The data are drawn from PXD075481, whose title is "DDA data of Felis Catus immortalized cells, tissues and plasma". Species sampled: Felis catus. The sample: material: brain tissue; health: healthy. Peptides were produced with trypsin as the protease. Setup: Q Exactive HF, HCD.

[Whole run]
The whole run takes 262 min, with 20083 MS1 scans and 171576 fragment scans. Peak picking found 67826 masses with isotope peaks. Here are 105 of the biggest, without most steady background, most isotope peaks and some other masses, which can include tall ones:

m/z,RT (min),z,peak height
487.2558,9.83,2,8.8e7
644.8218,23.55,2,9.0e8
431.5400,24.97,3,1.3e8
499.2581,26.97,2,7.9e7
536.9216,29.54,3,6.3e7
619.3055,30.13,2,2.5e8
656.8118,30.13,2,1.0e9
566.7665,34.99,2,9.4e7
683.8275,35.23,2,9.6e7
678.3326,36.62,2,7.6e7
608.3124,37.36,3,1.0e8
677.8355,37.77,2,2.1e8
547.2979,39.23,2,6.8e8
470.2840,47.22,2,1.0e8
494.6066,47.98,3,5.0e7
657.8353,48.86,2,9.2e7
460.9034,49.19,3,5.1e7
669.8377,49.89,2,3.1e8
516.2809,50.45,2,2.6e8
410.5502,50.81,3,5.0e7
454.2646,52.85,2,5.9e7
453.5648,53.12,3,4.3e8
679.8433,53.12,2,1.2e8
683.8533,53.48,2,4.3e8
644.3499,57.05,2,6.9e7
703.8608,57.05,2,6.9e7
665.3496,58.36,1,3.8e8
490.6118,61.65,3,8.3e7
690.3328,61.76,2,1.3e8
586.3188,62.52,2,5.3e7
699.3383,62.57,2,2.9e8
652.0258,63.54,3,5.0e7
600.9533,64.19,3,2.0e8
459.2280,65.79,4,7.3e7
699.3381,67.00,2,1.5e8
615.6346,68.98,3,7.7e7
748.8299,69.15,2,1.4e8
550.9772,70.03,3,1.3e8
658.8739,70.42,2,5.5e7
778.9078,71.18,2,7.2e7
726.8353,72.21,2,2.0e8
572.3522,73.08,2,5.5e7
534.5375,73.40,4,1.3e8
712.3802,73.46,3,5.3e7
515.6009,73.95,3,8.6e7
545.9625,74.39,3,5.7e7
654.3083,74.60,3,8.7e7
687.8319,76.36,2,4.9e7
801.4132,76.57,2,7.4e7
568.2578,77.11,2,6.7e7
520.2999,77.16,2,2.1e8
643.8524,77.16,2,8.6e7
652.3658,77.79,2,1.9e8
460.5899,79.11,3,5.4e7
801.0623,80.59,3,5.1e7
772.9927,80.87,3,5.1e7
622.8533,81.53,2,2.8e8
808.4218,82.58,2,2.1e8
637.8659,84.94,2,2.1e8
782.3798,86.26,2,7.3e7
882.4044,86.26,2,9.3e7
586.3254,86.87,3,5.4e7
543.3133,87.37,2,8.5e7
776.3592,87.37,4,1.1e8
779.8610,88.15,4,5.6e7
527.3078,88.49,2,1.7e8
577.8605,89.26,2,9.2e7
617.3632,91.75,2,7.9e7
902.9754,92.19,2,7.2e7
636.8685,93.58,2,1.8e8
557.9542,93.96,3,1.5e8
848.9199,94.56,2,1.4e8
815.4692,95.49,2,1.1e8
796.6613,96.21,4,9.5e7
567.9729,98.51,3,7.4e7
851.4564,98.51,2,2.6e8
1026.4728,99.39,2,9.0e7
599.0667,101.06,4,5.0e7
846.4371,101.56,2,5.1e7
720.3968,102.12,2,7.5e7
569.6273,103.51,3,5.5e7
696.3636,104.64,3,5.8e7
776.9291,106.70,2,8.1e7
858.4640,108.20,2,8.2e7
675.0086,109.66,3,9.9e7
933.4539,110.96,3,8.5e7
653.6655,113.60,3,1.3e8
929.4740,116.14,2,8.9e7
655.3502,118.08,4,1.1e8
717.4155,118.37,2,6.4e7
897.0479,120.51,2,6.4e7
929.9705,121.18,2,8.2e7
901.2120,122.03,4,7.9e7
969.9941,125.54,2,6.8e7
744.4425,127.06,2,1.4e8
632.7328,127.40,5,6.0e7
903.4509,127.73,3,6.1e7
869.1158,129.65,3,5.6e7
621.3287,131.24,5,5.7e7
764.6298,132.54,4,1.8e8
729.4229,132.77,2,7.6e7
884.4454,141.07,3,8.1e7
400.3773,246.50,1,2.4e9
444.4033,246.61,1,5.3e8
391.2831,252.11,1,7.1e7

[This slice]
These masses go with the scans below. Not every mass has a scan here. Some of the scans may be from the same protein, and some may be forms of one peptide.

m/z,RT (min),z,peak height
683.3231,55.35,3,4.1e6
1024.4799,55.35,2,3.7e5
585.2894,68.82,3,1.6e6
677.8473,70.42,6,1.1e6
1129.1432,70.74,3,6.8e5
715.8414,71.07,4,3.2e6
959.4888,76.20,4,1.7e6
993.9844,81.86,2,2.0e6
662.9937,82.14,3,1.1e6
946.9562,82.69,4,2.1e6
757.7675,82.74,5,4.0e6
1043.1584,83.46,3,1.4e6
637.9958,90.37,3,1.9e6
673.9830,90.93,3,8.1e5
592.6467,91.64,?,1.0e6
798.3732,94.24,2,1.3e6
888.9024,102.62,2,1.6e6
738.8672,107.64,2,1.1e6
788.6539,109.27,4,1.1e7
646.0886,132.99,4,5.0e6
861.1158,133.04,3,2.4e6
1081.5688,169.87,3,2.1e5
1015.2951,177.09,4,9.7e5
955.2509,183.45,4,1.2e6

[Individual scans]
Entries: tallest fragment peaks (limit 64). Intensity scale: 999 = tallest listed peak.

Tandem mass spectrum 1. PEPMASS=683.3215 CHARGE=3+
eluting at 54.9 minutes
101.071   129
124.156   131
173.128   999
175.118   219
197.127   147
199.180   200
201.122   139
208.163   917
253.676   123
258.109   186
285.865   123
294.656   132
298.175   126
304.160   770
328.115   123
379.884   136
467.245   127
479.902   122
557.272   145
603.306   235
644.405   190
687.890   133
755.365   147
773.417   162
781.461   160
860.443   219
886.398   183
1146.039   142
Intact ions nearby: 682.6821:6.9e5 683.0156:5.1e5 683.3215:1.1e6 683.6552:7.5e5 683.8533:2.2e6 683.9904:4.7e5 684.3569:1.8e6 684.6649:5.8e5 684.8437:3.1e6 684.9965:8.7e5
Candidate: KPDDVEAMSSQSGLALDER (confidence 90%)
Interpreted peaks:
101.071: Imm-Q
175.118: y1
304.160: y2
328.115: int. PDD
603.306: y5
773.417: y7
860.443: y8
886.398: b8

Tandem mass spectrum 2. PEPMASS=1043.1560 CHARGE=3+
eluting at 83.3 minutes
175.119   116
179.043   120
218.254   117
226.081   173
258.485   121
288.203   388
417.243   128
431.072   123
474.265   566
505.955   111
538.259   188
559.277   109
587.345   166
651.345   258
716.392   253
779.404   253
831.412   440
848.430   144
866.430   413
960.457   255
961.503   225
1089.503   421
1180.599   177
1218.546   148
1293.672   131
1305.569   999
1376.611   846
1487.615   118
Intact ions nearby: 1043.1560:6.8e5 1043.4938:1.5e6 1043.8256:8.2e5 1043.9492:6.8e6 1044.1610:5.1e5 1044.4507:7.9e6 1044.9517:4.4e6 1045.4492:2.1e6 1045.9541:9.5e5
Candidate: IAESHLQSISNLSENQASEEEDELGELR (confidence 99%)
Interpreted peaks:
175.119: y1
288.203: y2
417.243: y3
474.265: y4
538.259: b5
587.345: y5
651.345: b6
716.392: y6
779.404: b7
831.412: y7
848.430: b8-18
866.430: b8
960.457: y8
961.503: b9-18
1089.503: y9
1180.599: b11
1218.546: y10
1293.672: b12
1305.569: y11
1376.611: y12

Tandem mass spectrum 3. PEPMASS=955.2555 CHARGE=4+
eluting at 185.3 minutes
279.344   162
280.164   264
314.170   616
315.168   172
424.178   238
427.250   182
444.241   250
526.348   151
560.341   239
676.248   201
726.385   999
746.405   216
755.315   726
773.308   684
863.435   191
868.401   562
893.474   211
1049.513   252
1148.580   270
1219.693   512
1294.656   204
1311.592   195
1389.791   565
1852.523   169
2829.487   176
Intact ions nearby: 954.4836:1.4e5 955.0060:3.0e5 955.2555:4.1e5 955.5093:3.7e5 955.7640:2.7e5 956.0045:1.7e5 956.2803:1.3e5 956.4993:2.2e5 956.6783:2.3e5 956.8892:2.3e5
Candidate: AELILPN[+0.9840]GQEIDIPISYLTSVSSLIVWHPANPAEK via the M+2 peak (confidence 85%)
Interpreted peaks:
314.170: b3
315.168: y6(2+)
427.250: b4
444.241: y4
726.385: y7
863.435: y8
1049.513: y9
1148.580: y10
1294.656: b12

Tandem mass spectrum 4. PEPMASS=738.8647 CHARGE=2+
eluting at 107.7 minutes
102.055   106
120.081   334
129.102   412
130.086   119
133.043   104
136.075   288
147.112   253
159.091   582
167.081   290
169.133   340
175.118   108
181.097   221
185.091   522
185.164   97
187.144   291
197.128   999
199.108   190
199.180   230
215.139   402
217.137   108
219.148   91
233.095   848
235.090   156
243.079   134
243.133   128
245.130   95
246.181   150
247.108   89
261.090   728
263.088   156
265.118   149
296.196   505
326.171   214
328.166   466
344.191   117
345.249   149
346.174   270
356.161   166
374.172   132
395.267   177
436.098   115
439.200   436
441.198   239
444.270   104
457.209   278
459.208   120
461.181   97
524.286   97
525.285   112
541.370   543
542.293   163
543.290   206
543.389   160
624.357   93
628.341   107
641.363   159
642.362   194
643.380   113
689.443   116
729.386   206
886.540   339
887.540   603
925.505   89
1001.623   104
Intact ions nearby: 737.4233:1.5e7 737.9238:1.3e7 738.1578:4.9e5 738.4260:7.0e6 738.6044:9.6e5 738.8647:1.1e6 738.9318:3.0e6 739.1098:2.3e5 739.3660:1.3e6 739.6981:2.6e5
Candidate: LIC[+57.0215]C[+57.0215]DILDVLDK (confidence 60%)
Interpreted peaks:
129.102: y1-18
130.086: y1-17
133.043: Imm-C(cam)
147.112: y1
199.180: a2
Likely also present: EMLTLPTFPVVVK (2+, m/z 737.42): y2 246.181, b2 261.090, y3 345.249, b3 374.172, y5 541.370, y8 886.540

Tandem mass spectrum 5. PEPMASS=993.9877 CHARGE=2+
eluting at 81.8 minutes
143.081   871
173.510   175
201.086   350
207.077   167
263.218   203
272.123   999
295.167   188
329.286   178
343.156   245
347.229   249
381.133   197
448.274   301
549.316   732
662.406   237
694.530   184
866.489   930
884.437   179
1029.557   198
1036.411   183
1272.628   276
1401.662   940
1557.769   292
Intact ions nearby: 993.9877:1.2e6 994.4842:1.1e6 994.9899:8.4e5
Candidate: AAEASGVEDQYGFLTTSIK (confidence 99%)
Interpreted peaks:
143.081: b2
201.086: int. AE
272.123: b3
343.156: b4
347.229: y3
448.274: y4
549.316: y5
662.406: y6
866.489: y8
1029.557: y9
1272.628: y11
1401.662: y12
1557.769: y14

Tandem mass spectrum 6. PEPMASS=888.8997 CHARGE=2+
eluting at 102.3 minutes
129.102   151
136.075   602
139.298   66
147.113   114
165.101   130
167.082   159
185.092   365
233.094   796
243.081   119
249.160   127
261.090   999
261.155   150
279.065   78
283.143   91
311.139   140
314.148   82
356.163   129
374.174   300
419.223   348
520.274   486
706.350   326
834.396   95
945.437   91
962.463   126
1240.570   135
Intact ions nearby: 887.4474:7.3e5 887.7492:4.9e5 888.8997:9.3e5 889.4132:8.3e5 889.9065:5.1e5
Candidate: EMLYFMQQWTGTNK (confidence 99%)
Interpreted peaks:
129.102: y1-18
136.075: Imm-Y
147.113: y1
233.094: a2
243.081: b2-18
261.090: b2
261.155: y2
283.143: int. YF-28
311.139: int. YF
356.163: b3-18
374.174: b3
419.223: y4
520.274: y5
706.350: y6
834.396: y7
945.437: y8-17
962.463: y8
1240.570: y10

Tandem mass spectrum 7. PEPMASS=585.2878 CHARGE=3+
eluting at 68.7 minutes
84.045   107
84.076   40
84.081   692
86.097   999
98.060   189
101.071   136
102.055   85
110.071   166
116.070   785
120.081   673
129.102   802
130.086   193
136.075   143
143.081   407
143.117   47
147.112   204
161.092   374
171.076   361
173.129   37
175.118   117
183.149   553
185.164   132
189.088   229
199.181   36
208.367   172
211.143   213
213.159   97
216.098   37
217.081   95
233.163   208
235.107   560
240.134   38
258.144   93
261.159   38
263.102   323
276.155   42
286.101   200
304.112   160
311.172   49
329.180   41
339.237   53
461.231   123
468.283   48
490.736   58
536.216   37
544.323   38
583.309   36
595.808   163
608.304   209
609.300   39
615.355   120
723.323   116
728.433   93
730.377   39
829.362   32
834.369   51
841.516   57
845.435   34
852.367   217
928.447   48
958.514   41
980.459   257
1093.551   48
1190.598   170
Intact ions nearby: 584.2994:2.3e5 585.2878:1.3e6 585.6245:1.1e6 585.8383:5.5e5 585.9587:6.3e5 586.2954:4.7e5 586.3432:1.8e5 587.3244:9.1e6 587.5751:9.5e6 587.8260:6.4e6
Candidate: STDFIPIKEDFGQEK (confidence 99%)
Interpreted peaks:
84.045: Imm-E-18
84.081: Imm-K-17
86.097: Imm-L/I
101.071: Imm-Q
102.055: Imm-E
120.081: Imm-F
129.102: y1-18
130.086: y1-17
147.112: y1
161.092: a2
171.076: b2-18
183.149: int. IP-28
189.088: b2
211.143: int. IP
217.081: int. TD
233.163: int. FI-28
235.107: int. DF-28
258.144: y2-18
261.159: int. FI
263.102: int. DF
276.155: y2
286.101: b3-18
304.112: b3
339.237: int. PIK
461.231: y4
468.283: int. PIKE
490.736: y8(2+)
583.309: int. PIKED
595.808: y10(2+)
608.304: y5
723.323: y6
730.377: int. PIKEDF
834.369: y7-18
852.367: y7
980.459: y8
1093.551: y9
1190.598: y10

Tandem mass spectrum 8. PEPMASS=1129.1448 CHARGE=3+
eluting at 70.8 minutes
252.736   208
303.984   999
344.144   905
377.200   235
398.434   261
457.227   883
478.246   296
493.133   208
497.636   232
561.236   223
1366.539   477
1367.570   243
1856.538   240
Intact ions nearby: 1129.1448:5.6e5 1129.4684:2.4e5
Candidate: LLDDISNGYDDSEDGGHTLGDSSYSYETTEK via the M+2 peak (confidence 30%); or LLDDISN[+0.9840]GYDDSEDGGHTLGDSSYSYETTEK via the M+1 peak (confidence 30%)
Deamidation and a 13C precursor both add about 1 Da.
Interpreted peaks (first sequence):
344.144: int. LDD
377.200: y3
457.227: b4
478.246: y4
1366.539: y12

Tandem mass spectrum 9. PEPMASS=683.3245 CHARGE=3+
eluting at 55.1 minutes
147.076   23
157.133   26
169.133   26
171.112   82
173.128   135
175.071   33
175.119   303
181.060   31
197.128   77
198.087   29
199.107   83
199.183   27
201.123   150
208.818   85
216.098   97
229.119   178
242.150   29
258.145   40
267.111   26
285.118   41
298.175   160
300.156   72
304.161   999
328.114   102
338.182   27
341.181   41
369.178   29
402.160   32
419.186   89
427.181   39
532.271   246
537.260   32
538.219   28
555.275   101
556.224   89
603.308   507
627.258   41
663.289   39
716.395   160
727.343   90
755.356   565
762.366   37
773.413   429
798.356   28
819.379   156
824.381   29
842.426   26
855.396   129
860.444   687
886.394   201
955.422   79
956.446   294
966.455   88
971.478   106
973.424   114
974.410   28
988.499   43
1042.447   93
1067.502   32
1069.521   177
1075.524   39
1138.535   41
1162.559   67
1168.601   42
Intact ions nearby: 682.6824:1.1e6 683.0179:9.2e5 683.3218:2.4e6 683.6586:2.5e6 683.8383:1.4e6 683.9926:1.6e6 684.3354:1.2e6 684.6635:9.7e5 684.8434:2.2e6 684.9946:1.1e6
Same precursor as scan 1 and at about the same time. The peaks in common include that scan's b8, y1, y2, y5, y7 and y8.
Candidate: KPDDVEAMSSQSGLALDER (confidence 99%)
Interpreted peaks:
147.076: int. SS-28
171.112: int. GL
175.071: int. SS
175.119: y1
198.087: int. SQ-18
201.123: int. VE-28
216.098: int. SQ
229.119: int. VE
242.150: int. GLA
258.145: int. SGL
300.156: int. VEA
304.161: y2
328.114: int. PDD
341.181: b3
369.178: b7-18(2+)
402.160: y3-17
419.186: y3
427.181: int. PDDV
532.271: y4
537.260: b5-18
555.275: b5
556.224: int. PDDVE
603.308: y5
627.258: int. PDDVEA
716.395: y6
755.356: b7
773.413: y7
842.426: y8-18
860.444: y8
886.394: b8
955.422: b9-18
971.478: y9-17
973.424: b9
988.499: y9
1042.447: b10-18
1075.524: y10
1162.559: y11

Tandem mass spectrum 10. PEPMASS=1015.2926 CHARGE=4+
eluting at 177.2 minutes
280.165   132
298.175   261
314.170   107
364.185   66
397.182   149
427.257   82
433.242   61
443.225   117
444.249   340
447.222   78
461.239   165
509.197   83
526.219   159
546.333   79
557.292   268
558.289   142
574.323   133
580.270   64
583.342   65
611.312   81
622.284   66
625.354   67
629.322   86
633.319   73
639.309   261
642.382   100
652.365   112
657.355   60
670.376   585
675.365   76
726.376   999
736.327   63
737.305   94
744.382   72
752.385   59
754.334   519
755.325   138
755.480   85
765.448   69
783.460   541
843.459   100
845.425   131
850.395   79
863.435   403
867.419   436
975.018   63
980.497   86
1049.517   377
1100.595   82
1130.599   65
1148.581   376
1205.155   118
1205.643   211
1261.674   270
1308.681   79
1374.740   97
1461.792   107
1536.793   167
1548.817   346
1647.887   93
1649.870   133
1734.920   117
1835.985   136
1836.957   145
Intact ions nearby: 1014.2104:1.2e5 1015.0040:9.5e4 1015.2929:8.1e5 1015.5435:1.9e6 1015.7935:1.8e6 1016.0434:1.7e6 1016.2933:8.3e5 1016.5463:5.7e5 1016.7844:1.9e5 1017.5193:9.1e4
Candidate: DKAELILPNGQEIDIPISYLTSVSSLIVWHPANPAEK (confidence 99%)
Interpreted peaks:
280.165: int. PIS-18
298.175: int. PIS
314.170: int. AEL
364.185: int. ISY
397.182: int. PNGQ
427.257: int. AELI
444.249: y4
461.239: int. PISY
557.292: b5
558.289: y5
574.323: int. PISYL
580.270: int. PANPAE
611.312: y6-18
629.322: y6
639.309: int. PNGQEI
642.382: a6
652.365: b6-18
670.376: b6
726.376: y7
765.448: b7-18
783.460: b7
845.425: y8-18
863.435: y8
975.018: y18(2+)
1049.517: y9
1148.581: y10
1205.155: y22(2+)
1205.643: b33(3+)
1261.674: y11
1308.681: b12
1374.740: y12
1461.792: y13
1536.793: b14
1548.817: y14
1647.887: y15
1649.870: b15
1734.920: y16
1835.985: y17

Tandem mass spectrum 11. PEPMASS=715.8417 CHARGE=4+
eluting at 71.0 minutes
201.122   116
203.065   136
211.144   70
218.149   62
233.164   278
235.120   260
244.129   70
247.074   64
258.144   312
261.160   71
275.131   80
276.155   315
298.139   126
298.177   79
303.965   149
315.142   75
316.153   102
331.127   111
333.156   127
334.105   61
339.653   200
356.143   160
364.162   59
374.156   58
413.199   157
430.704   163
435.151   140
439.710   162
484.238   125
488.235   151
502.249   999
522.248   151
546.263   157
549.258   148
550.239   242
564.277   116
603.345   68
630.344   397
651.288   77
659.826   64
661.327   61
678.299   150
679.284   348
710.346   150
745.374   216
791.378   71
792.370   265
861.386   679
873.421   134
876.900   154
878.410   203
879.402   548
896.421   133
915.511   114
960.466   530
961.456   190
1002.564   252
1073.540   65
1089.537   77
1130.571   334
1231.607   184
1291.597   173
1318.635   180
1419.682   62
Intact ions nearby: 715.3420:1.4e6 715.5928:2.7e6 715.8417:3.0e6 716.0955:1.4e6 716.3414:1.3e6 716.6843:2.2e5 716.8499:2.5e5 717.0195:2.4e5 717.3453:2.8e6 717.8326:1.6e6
Candidate: QGFPHEISPISDMTSTGLSQDKPEEK via the M+2 peak (confidence 99%)
Interpreted peaks:
201.122: int. IS
203.065: int. SD
211.144: int. PI
235.120: int. PH
244.129: int. DK
247.074: int. DM
258.144: y2-18
275.131: b5-18(2+)
276.155: y2
298.177: int. ISP
315.142: b3-18
331.127: int. SQD
333.156: b3
334.105: int. SDM
339.653: b6-18(2+)
356.143: int. PEE
364.162: int. PHE
413.199: int. PISD
435.151: int. SDMT
439.710: b8-18(2+)
484.238: y4-18
488.235: b9-18(2+)
502.249: y4
549.258: b5-18
550.239: b5-17
564.277: int. PHEIS
630.344: y5
659.826: y12(2+)
661.327: int. PHEISP
678.299: b6-18
679.284: b6-17
710.346: y13(2+)
745.374: y6
791.378: b7-18
792.370: b7-17
873.421: y7
876.900: y16(2+)
878.410: b8-18
879.402: b8-17
896.421: b8
960.466: y8
1073.540: y9
1089.537: b10-17
1130.571: y10
1231.607: y11
1291.597: b12-17
1318.635: y12
1419.682: y13

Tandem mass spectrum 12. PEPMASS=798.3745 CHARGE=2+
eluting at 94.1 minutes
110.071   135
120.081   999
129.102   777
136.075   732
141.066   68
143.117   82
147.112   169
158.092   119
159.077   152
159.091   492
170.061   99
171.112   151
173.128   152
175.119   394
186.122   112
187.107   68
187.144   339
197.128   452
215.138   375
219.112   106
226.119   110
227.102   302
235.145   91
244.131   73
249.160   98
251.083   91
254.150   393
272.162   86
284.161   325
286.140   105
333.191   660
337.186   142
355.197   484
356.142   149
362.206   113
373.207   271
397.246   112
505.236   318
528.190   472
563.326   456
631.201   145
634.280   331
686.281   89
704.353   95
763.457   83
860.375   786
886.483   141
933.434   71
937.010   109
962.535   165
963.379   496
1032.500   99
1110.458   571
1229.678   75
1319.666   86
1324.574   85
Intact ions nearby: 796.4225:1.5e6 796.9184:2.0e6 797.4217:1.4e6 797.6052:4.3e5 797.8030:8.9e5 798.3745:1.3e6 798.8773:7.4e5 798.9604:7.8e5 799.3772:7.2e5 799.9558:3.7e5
Candidate: ASLTLFCPEEGDWK (confidence 99%)
Interpreted peaks:
120.081: Imm-F
129.102: y1-18
141.066: b2-18
147.112: y1
159.077: b2
159.091: Imm-W
187.144: int. LT-28
197.128: int. LT-18
215.138: int. LT
227.102: int. PE
251.083: int. FC
254.150: b3-18
272.162: b3
333.191: y2
355.197: b4-18
356.142: int. PEE
362.206: int. TLF
373.207: b4
505.236: y4
528.190: int. PEEGD
634.280: y5
860.375: y7
963.379: y8
1110.458: y9
1324.574: y11

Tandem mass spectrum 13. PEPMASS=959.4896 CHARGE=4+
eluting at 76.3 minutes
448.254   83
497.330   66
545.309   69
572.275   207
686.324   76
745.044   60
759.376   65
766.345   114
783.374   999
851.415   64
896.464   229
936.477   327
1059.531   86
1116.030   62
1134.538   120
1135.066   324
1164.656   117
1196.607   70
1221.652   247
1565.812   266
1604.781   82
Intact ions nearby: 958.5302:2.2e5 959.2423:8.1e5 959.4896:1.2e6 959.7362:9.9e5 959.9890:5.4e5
Candidate: TATAGPGNTKPSKPSAVPPGPPVYLDLC[+57.0215]YIPNHSNSK via the M+2 peak (confidence 60%)
Interpreted peaks:
448.254: int. PGPPV
545.309: int. PPGPPV
572.275: y5
686.324: y6
766.345: y7-17
783.374: y7
896.464: y8
1059.531: y9
1134.538: y20(2+)
1565.812: b17

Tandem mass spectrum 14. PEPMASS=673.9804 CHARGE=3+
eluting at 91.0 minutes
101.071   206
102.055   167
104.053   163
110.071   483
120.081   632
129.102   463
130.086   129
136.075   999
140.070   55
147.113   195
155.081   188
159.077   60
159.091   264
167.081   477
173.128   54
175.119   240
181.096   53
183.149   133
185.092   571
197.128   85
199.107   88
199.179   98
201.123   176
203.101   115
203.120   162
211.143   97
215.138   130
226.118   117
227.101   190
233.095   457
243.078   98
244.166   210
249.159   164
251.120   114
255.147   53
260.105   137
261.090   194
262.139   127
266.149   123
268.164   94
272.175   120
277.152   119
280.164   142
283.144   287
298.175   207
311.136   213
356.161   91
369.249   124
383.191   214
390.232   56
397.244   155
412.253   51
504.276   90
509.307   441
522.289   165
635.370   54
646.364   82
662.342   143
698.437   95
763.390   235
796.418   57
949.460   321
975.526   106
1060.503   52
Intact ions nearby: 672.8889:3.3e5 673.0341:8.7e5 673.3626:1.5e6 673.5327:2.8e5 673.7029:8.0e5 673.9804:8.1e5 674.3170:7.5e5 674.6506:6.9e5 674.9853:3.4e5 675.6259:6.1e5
Relative to scan 6, the neutral mass is about 243.13 Da heavier. Recurring here: scan 6's b2 and y1. Moved by the same mass: scan 6's y4 to 662.342 (y6 here), y5 to 763.390 (y7 here).
Candidate: EMLYFMQQWTGTNKDK (confidence 99%)
Interpreted peaks:
101.071: Imm-Q
102.055: a1
104.053: Imm-M
120.081: Imm-F
129.102: y1-18
130.086: y1-17
136.075: Imm-Y
147.113: y1
159.091: Imm-W
233.095: a2
243.078: b2-18
261.090: b2
262.139: y2
356.161: b3-18
390.232: y3
504.276: y4
662.342: y6
763.390: y7
949.460: y8
1060.503: y9-17

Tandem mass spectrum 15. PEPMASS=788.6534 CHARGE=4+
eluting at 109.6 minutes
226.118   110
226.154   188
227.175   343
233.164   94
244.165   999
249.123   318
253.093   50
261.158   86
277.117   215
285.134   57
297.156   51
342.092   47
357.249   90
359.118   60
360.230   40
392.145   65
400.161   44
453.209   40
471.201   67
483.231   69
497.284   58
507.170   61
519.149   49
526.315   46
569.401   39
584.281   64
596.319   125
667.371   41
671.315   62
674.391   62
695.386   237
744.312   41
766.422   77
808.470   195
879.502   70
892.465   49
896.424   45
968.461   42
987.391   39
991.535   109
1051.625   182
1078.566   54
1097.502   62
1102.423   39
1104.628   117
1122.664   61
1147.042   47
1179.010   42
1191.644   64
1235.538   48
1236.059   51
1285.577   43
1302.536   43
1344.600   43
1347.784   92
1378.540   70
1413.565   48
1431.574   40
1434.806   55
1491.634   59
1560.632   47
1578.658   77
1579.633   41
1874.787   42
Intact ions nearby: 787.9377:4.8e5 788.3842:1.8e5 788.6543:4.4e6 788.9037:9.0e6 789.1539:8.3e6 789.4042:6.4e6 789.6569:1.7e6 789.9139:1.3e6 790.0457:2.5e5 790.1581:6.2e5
Candidate: IIFEDDQC[+57.0215]LAFHDISPQAPTHFLVIPK (confidence 90%)
Interpreted peaks:
226.154: y2-18
227.175: b2
244.165: y2
297.156: int. PQA
357.249: y3
359.118: int. DDQ
360.230: int. FLV
392.145: int. FED
400.161: int. FHD
453.209: int. HDIS
471.201: int. AFHD
483.231: int. PTHF
497.284: int. HFLV
507.170: int. FEDD
519.149: int. DDQC[+57.0215]
526.315: y9(2+)
569.401: y5
596.319: int. PTHFL
674.391: y12(2+)
695.386: int. PTHFLV
1051.625: y9
1122.664: y10
1347.784: y12
1434.806: y13

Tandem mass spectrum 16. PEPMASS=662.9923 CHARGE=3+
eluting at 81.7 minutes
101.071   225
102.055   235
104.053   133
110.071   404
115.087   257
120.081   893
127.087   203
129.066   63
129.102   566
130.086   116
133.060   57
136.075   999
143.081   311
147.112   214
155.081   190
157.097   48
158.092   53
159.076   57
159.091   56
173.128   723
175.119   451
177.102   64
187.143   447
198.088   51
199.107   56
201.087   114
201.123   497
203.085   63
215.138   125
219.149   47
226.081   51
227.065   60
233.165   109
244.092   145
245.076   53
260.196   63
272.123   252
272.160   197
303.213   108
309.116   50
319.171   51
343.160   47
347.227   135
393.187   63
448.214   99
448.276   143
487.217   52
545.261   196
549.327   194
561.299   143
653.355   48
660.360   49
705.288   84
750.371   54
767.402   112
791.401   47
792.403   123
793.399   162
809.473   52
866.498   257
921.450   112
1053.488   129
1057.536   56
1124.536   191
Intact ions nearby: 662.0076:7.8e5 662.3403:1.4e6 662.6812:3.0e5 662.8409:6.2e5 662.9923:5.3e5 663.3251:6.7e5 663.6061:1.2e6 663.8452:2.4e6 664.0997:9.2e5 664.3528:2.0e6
Same neutral mass as scan 5, in a different charge state and at about the same time. The peaks in common include scan 5's b2, b3, b4, y3, y4, y5 and y8.
Candidate: AAEASGVEDQYGFLTTSIK (confidence 99%)
Interpreted peaks:
101.071: Imm-Q
102.055: Imm-E
115.087: a2
120.081: Imm-F
129.102: y1-18
130.086: y1-17
136.075: Imm-Y
143.081: b2
147.112: y1
260.196: y2
272.123: b3
343.160: b4
347.227: y3
448.276: y4
487.217: b6
549.327: y5
809.473: y7
866.498: y8

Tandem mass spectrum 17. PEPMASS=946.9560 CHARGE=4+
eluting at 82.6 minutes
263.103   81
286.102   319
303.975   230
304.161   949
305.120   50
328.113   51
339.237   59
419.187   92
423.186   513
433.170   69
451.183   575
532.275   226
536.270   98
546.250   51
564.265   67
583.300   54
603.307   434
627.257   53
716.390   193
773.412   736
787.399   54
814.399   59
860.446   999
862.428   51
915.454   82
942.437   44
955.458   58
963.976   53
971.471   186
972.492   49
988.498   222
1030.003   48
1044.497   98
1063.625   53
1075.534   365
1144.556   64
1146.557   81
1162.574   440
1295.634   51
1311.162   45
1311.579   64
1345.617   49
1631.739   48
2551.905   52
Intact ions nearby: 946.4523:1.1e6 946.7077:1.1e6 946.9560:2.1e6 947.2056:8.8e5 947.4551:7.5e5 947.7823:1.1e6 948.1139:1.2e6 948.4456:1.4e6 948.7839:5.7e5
Candidate: STDFIPIKEDFGQEKKPDDVEAMSSQSGLALDER via the M+2 peak (confidence 85%); or STDFIPIKEDFGQ[+0.9840]EKKPDDVEAMSSQSGLALDER via the M+1 peak (confidence 5%)
Deamidation and a 13C precursor both add about 1 Da.
Interpreted peaks (first sequence):
263.103: int. DF
286.102: b3-18
304.161: y2
328.113: int. PDD
339.237: int. PIK
419.187: y3
423.186: a4
433.170: b4-18
451.183: b4
532.275: y4
536.270: a5
546.250: b5-18
564.265: b5
603.307: y5
627.257: int. PDDVEA
716.390: y6
773.412: y7
860.446: y8
971.471: y9-17
972.492: b17-17(2+)
988.498: y9
1030.003: b18-17(2+)
1075.534: y10
1144.556: y11-18
1146.557: b10
1162.574: y11
1345.617: b24-18(2+)

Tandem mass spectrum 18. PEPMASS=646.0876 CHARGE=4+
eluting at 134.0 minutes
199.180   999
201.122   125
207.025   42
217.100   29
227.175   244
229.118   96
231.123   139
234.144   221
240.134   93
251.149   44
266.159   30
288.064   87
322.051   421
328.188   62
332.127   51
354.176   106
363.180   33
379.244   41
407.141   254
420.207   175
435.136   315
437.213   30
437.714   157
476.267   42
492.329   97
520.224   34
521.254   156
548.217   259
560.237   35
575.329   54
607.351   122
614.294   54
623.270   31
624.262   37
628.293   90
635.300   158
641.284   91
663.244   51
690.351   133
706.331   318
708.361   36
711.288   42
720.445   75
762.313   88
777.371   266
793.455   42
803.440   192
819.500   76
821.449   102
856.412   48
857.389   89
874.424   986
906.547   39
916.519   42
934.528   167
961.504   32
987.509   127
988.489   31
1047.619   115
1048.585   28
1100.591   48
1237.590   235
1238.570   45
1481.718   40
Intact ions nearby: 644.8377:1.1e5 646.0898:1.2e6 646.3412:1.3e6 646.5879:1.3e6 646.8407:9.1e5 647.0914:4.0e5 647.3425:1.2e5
Candidate: LICCDILDVLDKHLIPAANTGESK (confidence 99%)
Interpreted peaks:
199.180: a2
201.122: int. DI-28
207.025: int. CC
217.100: int. IC
227.175: b2
229.118: int. DI
234.144: y2
240.134: int. PAA
251.149: int. HL
266.159: int. KH
322.051: int. CCD
328.188: int. LDV
332.127: int. CDI
354.176: int. PAAN
379.244: int. KHL
420.207: y4
435.136: int. ICCD
437.714: y9(2+)
492.329: int. KHLI
520.224: a5
521.254: y5
548.217: b5
635.300: y6
706.331: y7
777.371: y8
856.412: y9-18
857.389: y9-17
874.424: y9
987.509: y10
988.489: b9
1100.591: y11

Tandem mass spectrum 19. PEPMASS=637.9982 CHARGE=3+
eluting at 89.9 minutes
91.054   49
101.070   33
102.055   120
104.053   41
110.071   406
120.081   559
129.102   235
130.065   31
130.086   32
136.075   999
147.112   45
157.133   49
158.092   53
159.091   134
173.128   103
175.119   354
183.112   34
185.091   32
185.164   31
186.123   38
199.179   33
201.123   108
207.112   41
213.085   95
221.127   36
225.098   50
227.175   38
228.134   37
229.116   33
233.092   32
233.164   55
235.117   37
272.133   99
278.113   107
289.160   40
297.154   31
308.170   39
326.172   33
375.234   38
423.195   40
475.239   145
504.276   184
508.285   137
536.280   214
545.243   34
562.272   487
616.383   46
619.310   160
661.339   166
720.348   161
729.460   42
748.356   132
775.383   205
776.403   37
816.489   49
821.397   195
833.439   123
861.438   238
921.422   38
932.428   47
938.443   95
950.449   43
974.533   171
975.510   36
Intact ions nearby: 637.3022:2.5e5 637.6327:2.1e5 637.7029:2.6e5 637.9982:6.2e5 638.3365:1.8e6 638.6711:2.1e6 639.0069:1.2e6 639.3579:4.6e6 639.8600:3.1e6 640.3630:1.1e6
Candidate: LDGLHPDLIYNVSWNR (confidence 98%)
Interpreted peaks:
110.071: Imm-H
136.075: Imm-Y
158.092: y1-17
159.091: Imm-W
175.119: y1
185.091: int. PD-28
199.179: int. LI-28
201.123: a2
213.085: int. PD
227.175: int. LI
229.116: b2
235.117: int. HP
272.133: y2-17
278.113: int. YN
289.160: y2
308.170: int. GLH
326.172: int. PDL
423.195: int. DGLH
475.239: y3
508.285: a5
536.280: b5
545.243: y4-17
562.272: y4
661.339: y5
748.356: b7
775.383: y6
861.438: b8
921.422: y7-17
938.443: y7
974.533: b9
Likely also present: KLFIGGLSFETTDESLR (3+, m/z 638.33): y3 375.234, y4 504.276, b6 616.383, y6 720.348, b7 729.460, b8 816.489, y7 821.397

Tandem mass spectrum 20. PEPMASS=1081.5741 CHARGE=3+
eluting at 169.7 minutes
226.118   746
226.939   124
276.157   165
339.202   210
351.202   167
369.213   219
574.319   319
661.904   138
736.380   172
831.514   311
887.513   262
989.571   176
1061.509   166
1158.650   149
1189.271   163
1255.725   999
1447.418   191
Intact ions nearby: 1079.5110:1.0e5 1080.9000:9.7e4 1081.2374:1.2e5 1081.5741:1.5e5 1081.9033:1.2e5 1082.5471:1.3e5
Candidate: VDPQLAN[+0.9840]GHLSYFLGAIGMPGLTSLIGIQEK via the M+2 peak (confidence 40%); or VDPQLANGHLSYFLGAIGMPGLTSLIGIQEK via the M+3 peak (confidence 15%)
Deamidation and a 13C precursor both add about 1 Da.
Interpreted peaks (first sequence):
226.118: int. PQ
276.157: y2
339.202: int. PQL
369.213: int. PGLT
574.319: y5
887.513: y8
1061.509: b21-18(2+)
1158.650: y11
1255.725: y12

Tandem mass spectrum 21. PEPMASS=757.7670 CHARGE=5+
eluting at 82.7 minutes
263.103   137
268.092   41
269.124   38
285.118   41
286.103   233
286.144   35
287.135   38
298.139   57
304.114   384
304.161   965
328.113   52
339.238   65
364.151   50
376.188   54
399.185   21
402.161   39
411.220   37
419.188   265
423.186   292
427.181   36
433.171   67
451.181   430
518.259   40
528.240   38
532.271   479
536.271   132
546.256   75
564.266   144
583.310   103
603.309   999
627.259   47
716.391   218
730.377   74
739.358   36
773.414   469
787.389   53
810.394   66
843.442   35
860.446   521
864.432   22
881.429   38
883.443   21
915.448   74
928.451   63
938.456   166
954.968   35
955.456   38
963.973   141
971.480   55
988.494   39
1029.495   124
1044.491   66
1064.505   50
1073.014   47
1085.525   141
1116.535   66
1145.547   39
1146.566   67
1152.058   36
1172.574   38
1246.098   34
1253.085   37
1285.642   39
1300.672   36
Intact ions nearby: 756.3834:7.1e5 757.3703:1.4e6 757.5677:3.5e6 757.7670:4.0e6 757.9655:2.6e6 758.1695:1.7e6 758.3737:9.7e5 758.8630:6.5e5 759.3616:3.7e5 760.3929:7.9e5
Candidate: STDFIPIKEDFGQEKKPDDVEAMSSQSGLALDER via the M+2 peak (confidence 75%); or STDFIPIKEDFGQ[+0.9840]EKKPDDVEAMSSQSGLALDER via the M+1 peak (confidence 10%)
Deamidation and a 13C precursor both add about 1 Da.
Interpreted peaks (first sequence):
263.103: int. DF
286.103: b3-18
287.135: y2-17
304.114: b3
304.161: y2
328.113: int. PDD
339.238: int. PIK
364.151: int. TDF
376.188: int. DFI
402.161: y3-17
419.188: y3
423.186: a4
427.181: int. PDDV
433.171: b4-18
451.181: b4
532.271: y4
536.271: a5
546.256: b5-18
564.266: b5
583.310: int. PIKED
603.309: y5
627.259: int. PDDVEA
716.391: y6
730.377: int. PIKEDF
773.414: y7
860.446: y8
971.480: y9-17
1146.566: b10

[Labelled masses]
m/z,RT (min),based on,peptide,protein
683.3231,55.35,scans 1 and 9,KPDDVEAMSSQSGLALDER,MAP1B
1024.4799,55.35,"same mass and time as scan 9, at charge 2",KPDDVEAMSSQSGLALDER,MAP1B
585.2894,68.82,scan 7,STDFIPIKEDFGQEK,MAP1B
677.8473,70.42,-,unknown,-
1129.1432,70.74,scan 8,LLDDISNGYDDSEDGGHTLGDSSYSYETTEK via the M+2 peak (only a guess),"MAP1B, if the peptide is right"
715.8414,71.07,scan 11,QGFPHEISPISDMTSTGLSQDKPEEK via the M+2 peak,MAP1B
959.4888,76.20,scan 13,TATAGPGNTKPSKPSAVPPGPPVYLDLC[+57.0215]YIPNHSNSK via the M+2 peak (uncertain),"MAP1B, if the peptide is right"
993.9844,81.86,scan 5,AAEASGVEDQYGFLTTSIK,MAP1B
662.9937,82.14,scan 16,AAEASGVEDQYGFLTTSIK,MAP1B
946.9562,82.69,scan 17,STDFIPIKEDFGQEKKPDDVEAMSSQSGLALDER via the M+2 peak,MAP1B
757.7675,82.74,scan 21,STDFIPIKEDFGQEKKPDDVEAMSSQSGLALDER via the M+2 peak (uncertain),MAP1B
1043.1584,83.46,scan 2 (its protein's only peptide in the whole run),IAESHLQSISNLSENQASEEEDELGELR,PPP1R1B (rests on one peptide)
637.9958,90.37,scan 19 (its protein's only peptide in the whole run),LDGLHPDLIYNVSWNR,CORO1B (rests on one peptide)
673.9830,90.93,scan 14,EMLYFMQQWTGTNKDK,MAP1B
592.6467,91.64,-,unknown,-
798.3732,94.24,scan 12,ASLTLFCPEEGDWK,MAP1B
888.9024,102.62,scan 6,EMLYFMQQWTGTNK,MAP1B
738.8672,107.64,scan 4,LIC[+57.0215]C[+57.0215]DILDVLDK (uncertain),"YWHAE, if the peptide is right"
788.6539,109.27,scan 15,IIFEDDQC[+57.0215]LAFHDISPQAPTHFLVIPK,HINT1
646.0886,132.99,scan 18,LICCDILDVLDKHLIPAANTGESK,YWHAE
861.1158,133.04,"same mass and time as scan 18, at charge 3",LICCDILDVLDKHLIPAANTGESK,YWHAE
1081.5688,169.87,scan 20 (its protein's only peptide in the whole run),VDPQLAN[+0.9840]GHLSYFLGAIGMPGLTSLIGIQEK via the M+2 peak (only a guess),"PTGR2, if the peptide is right (rests on one peptide)"
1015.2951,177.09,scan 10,DKAELILPNGQEIDIPISYLTSVSSLIVWHPANPAEK,MAP1B
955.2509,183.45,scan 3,AELILPN[+0.9840]GQEIDIPISYLTSVSSLIVWHPANPAEK via the M+2 peak,MAP1B

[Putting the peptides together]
- Scans 1, 3, 5, 6, 7, 9, 10, 11, 12, 14, 16, 17 and 21: 10 peptides of Microtubule associated protein 1B (MAP1B, A0ABI7Y8G7). These scans cover residues 184-197, 433-483, 1052-1070 and 1438-1497 of its 2471 residues. Scans 8 and 13 may belong here too.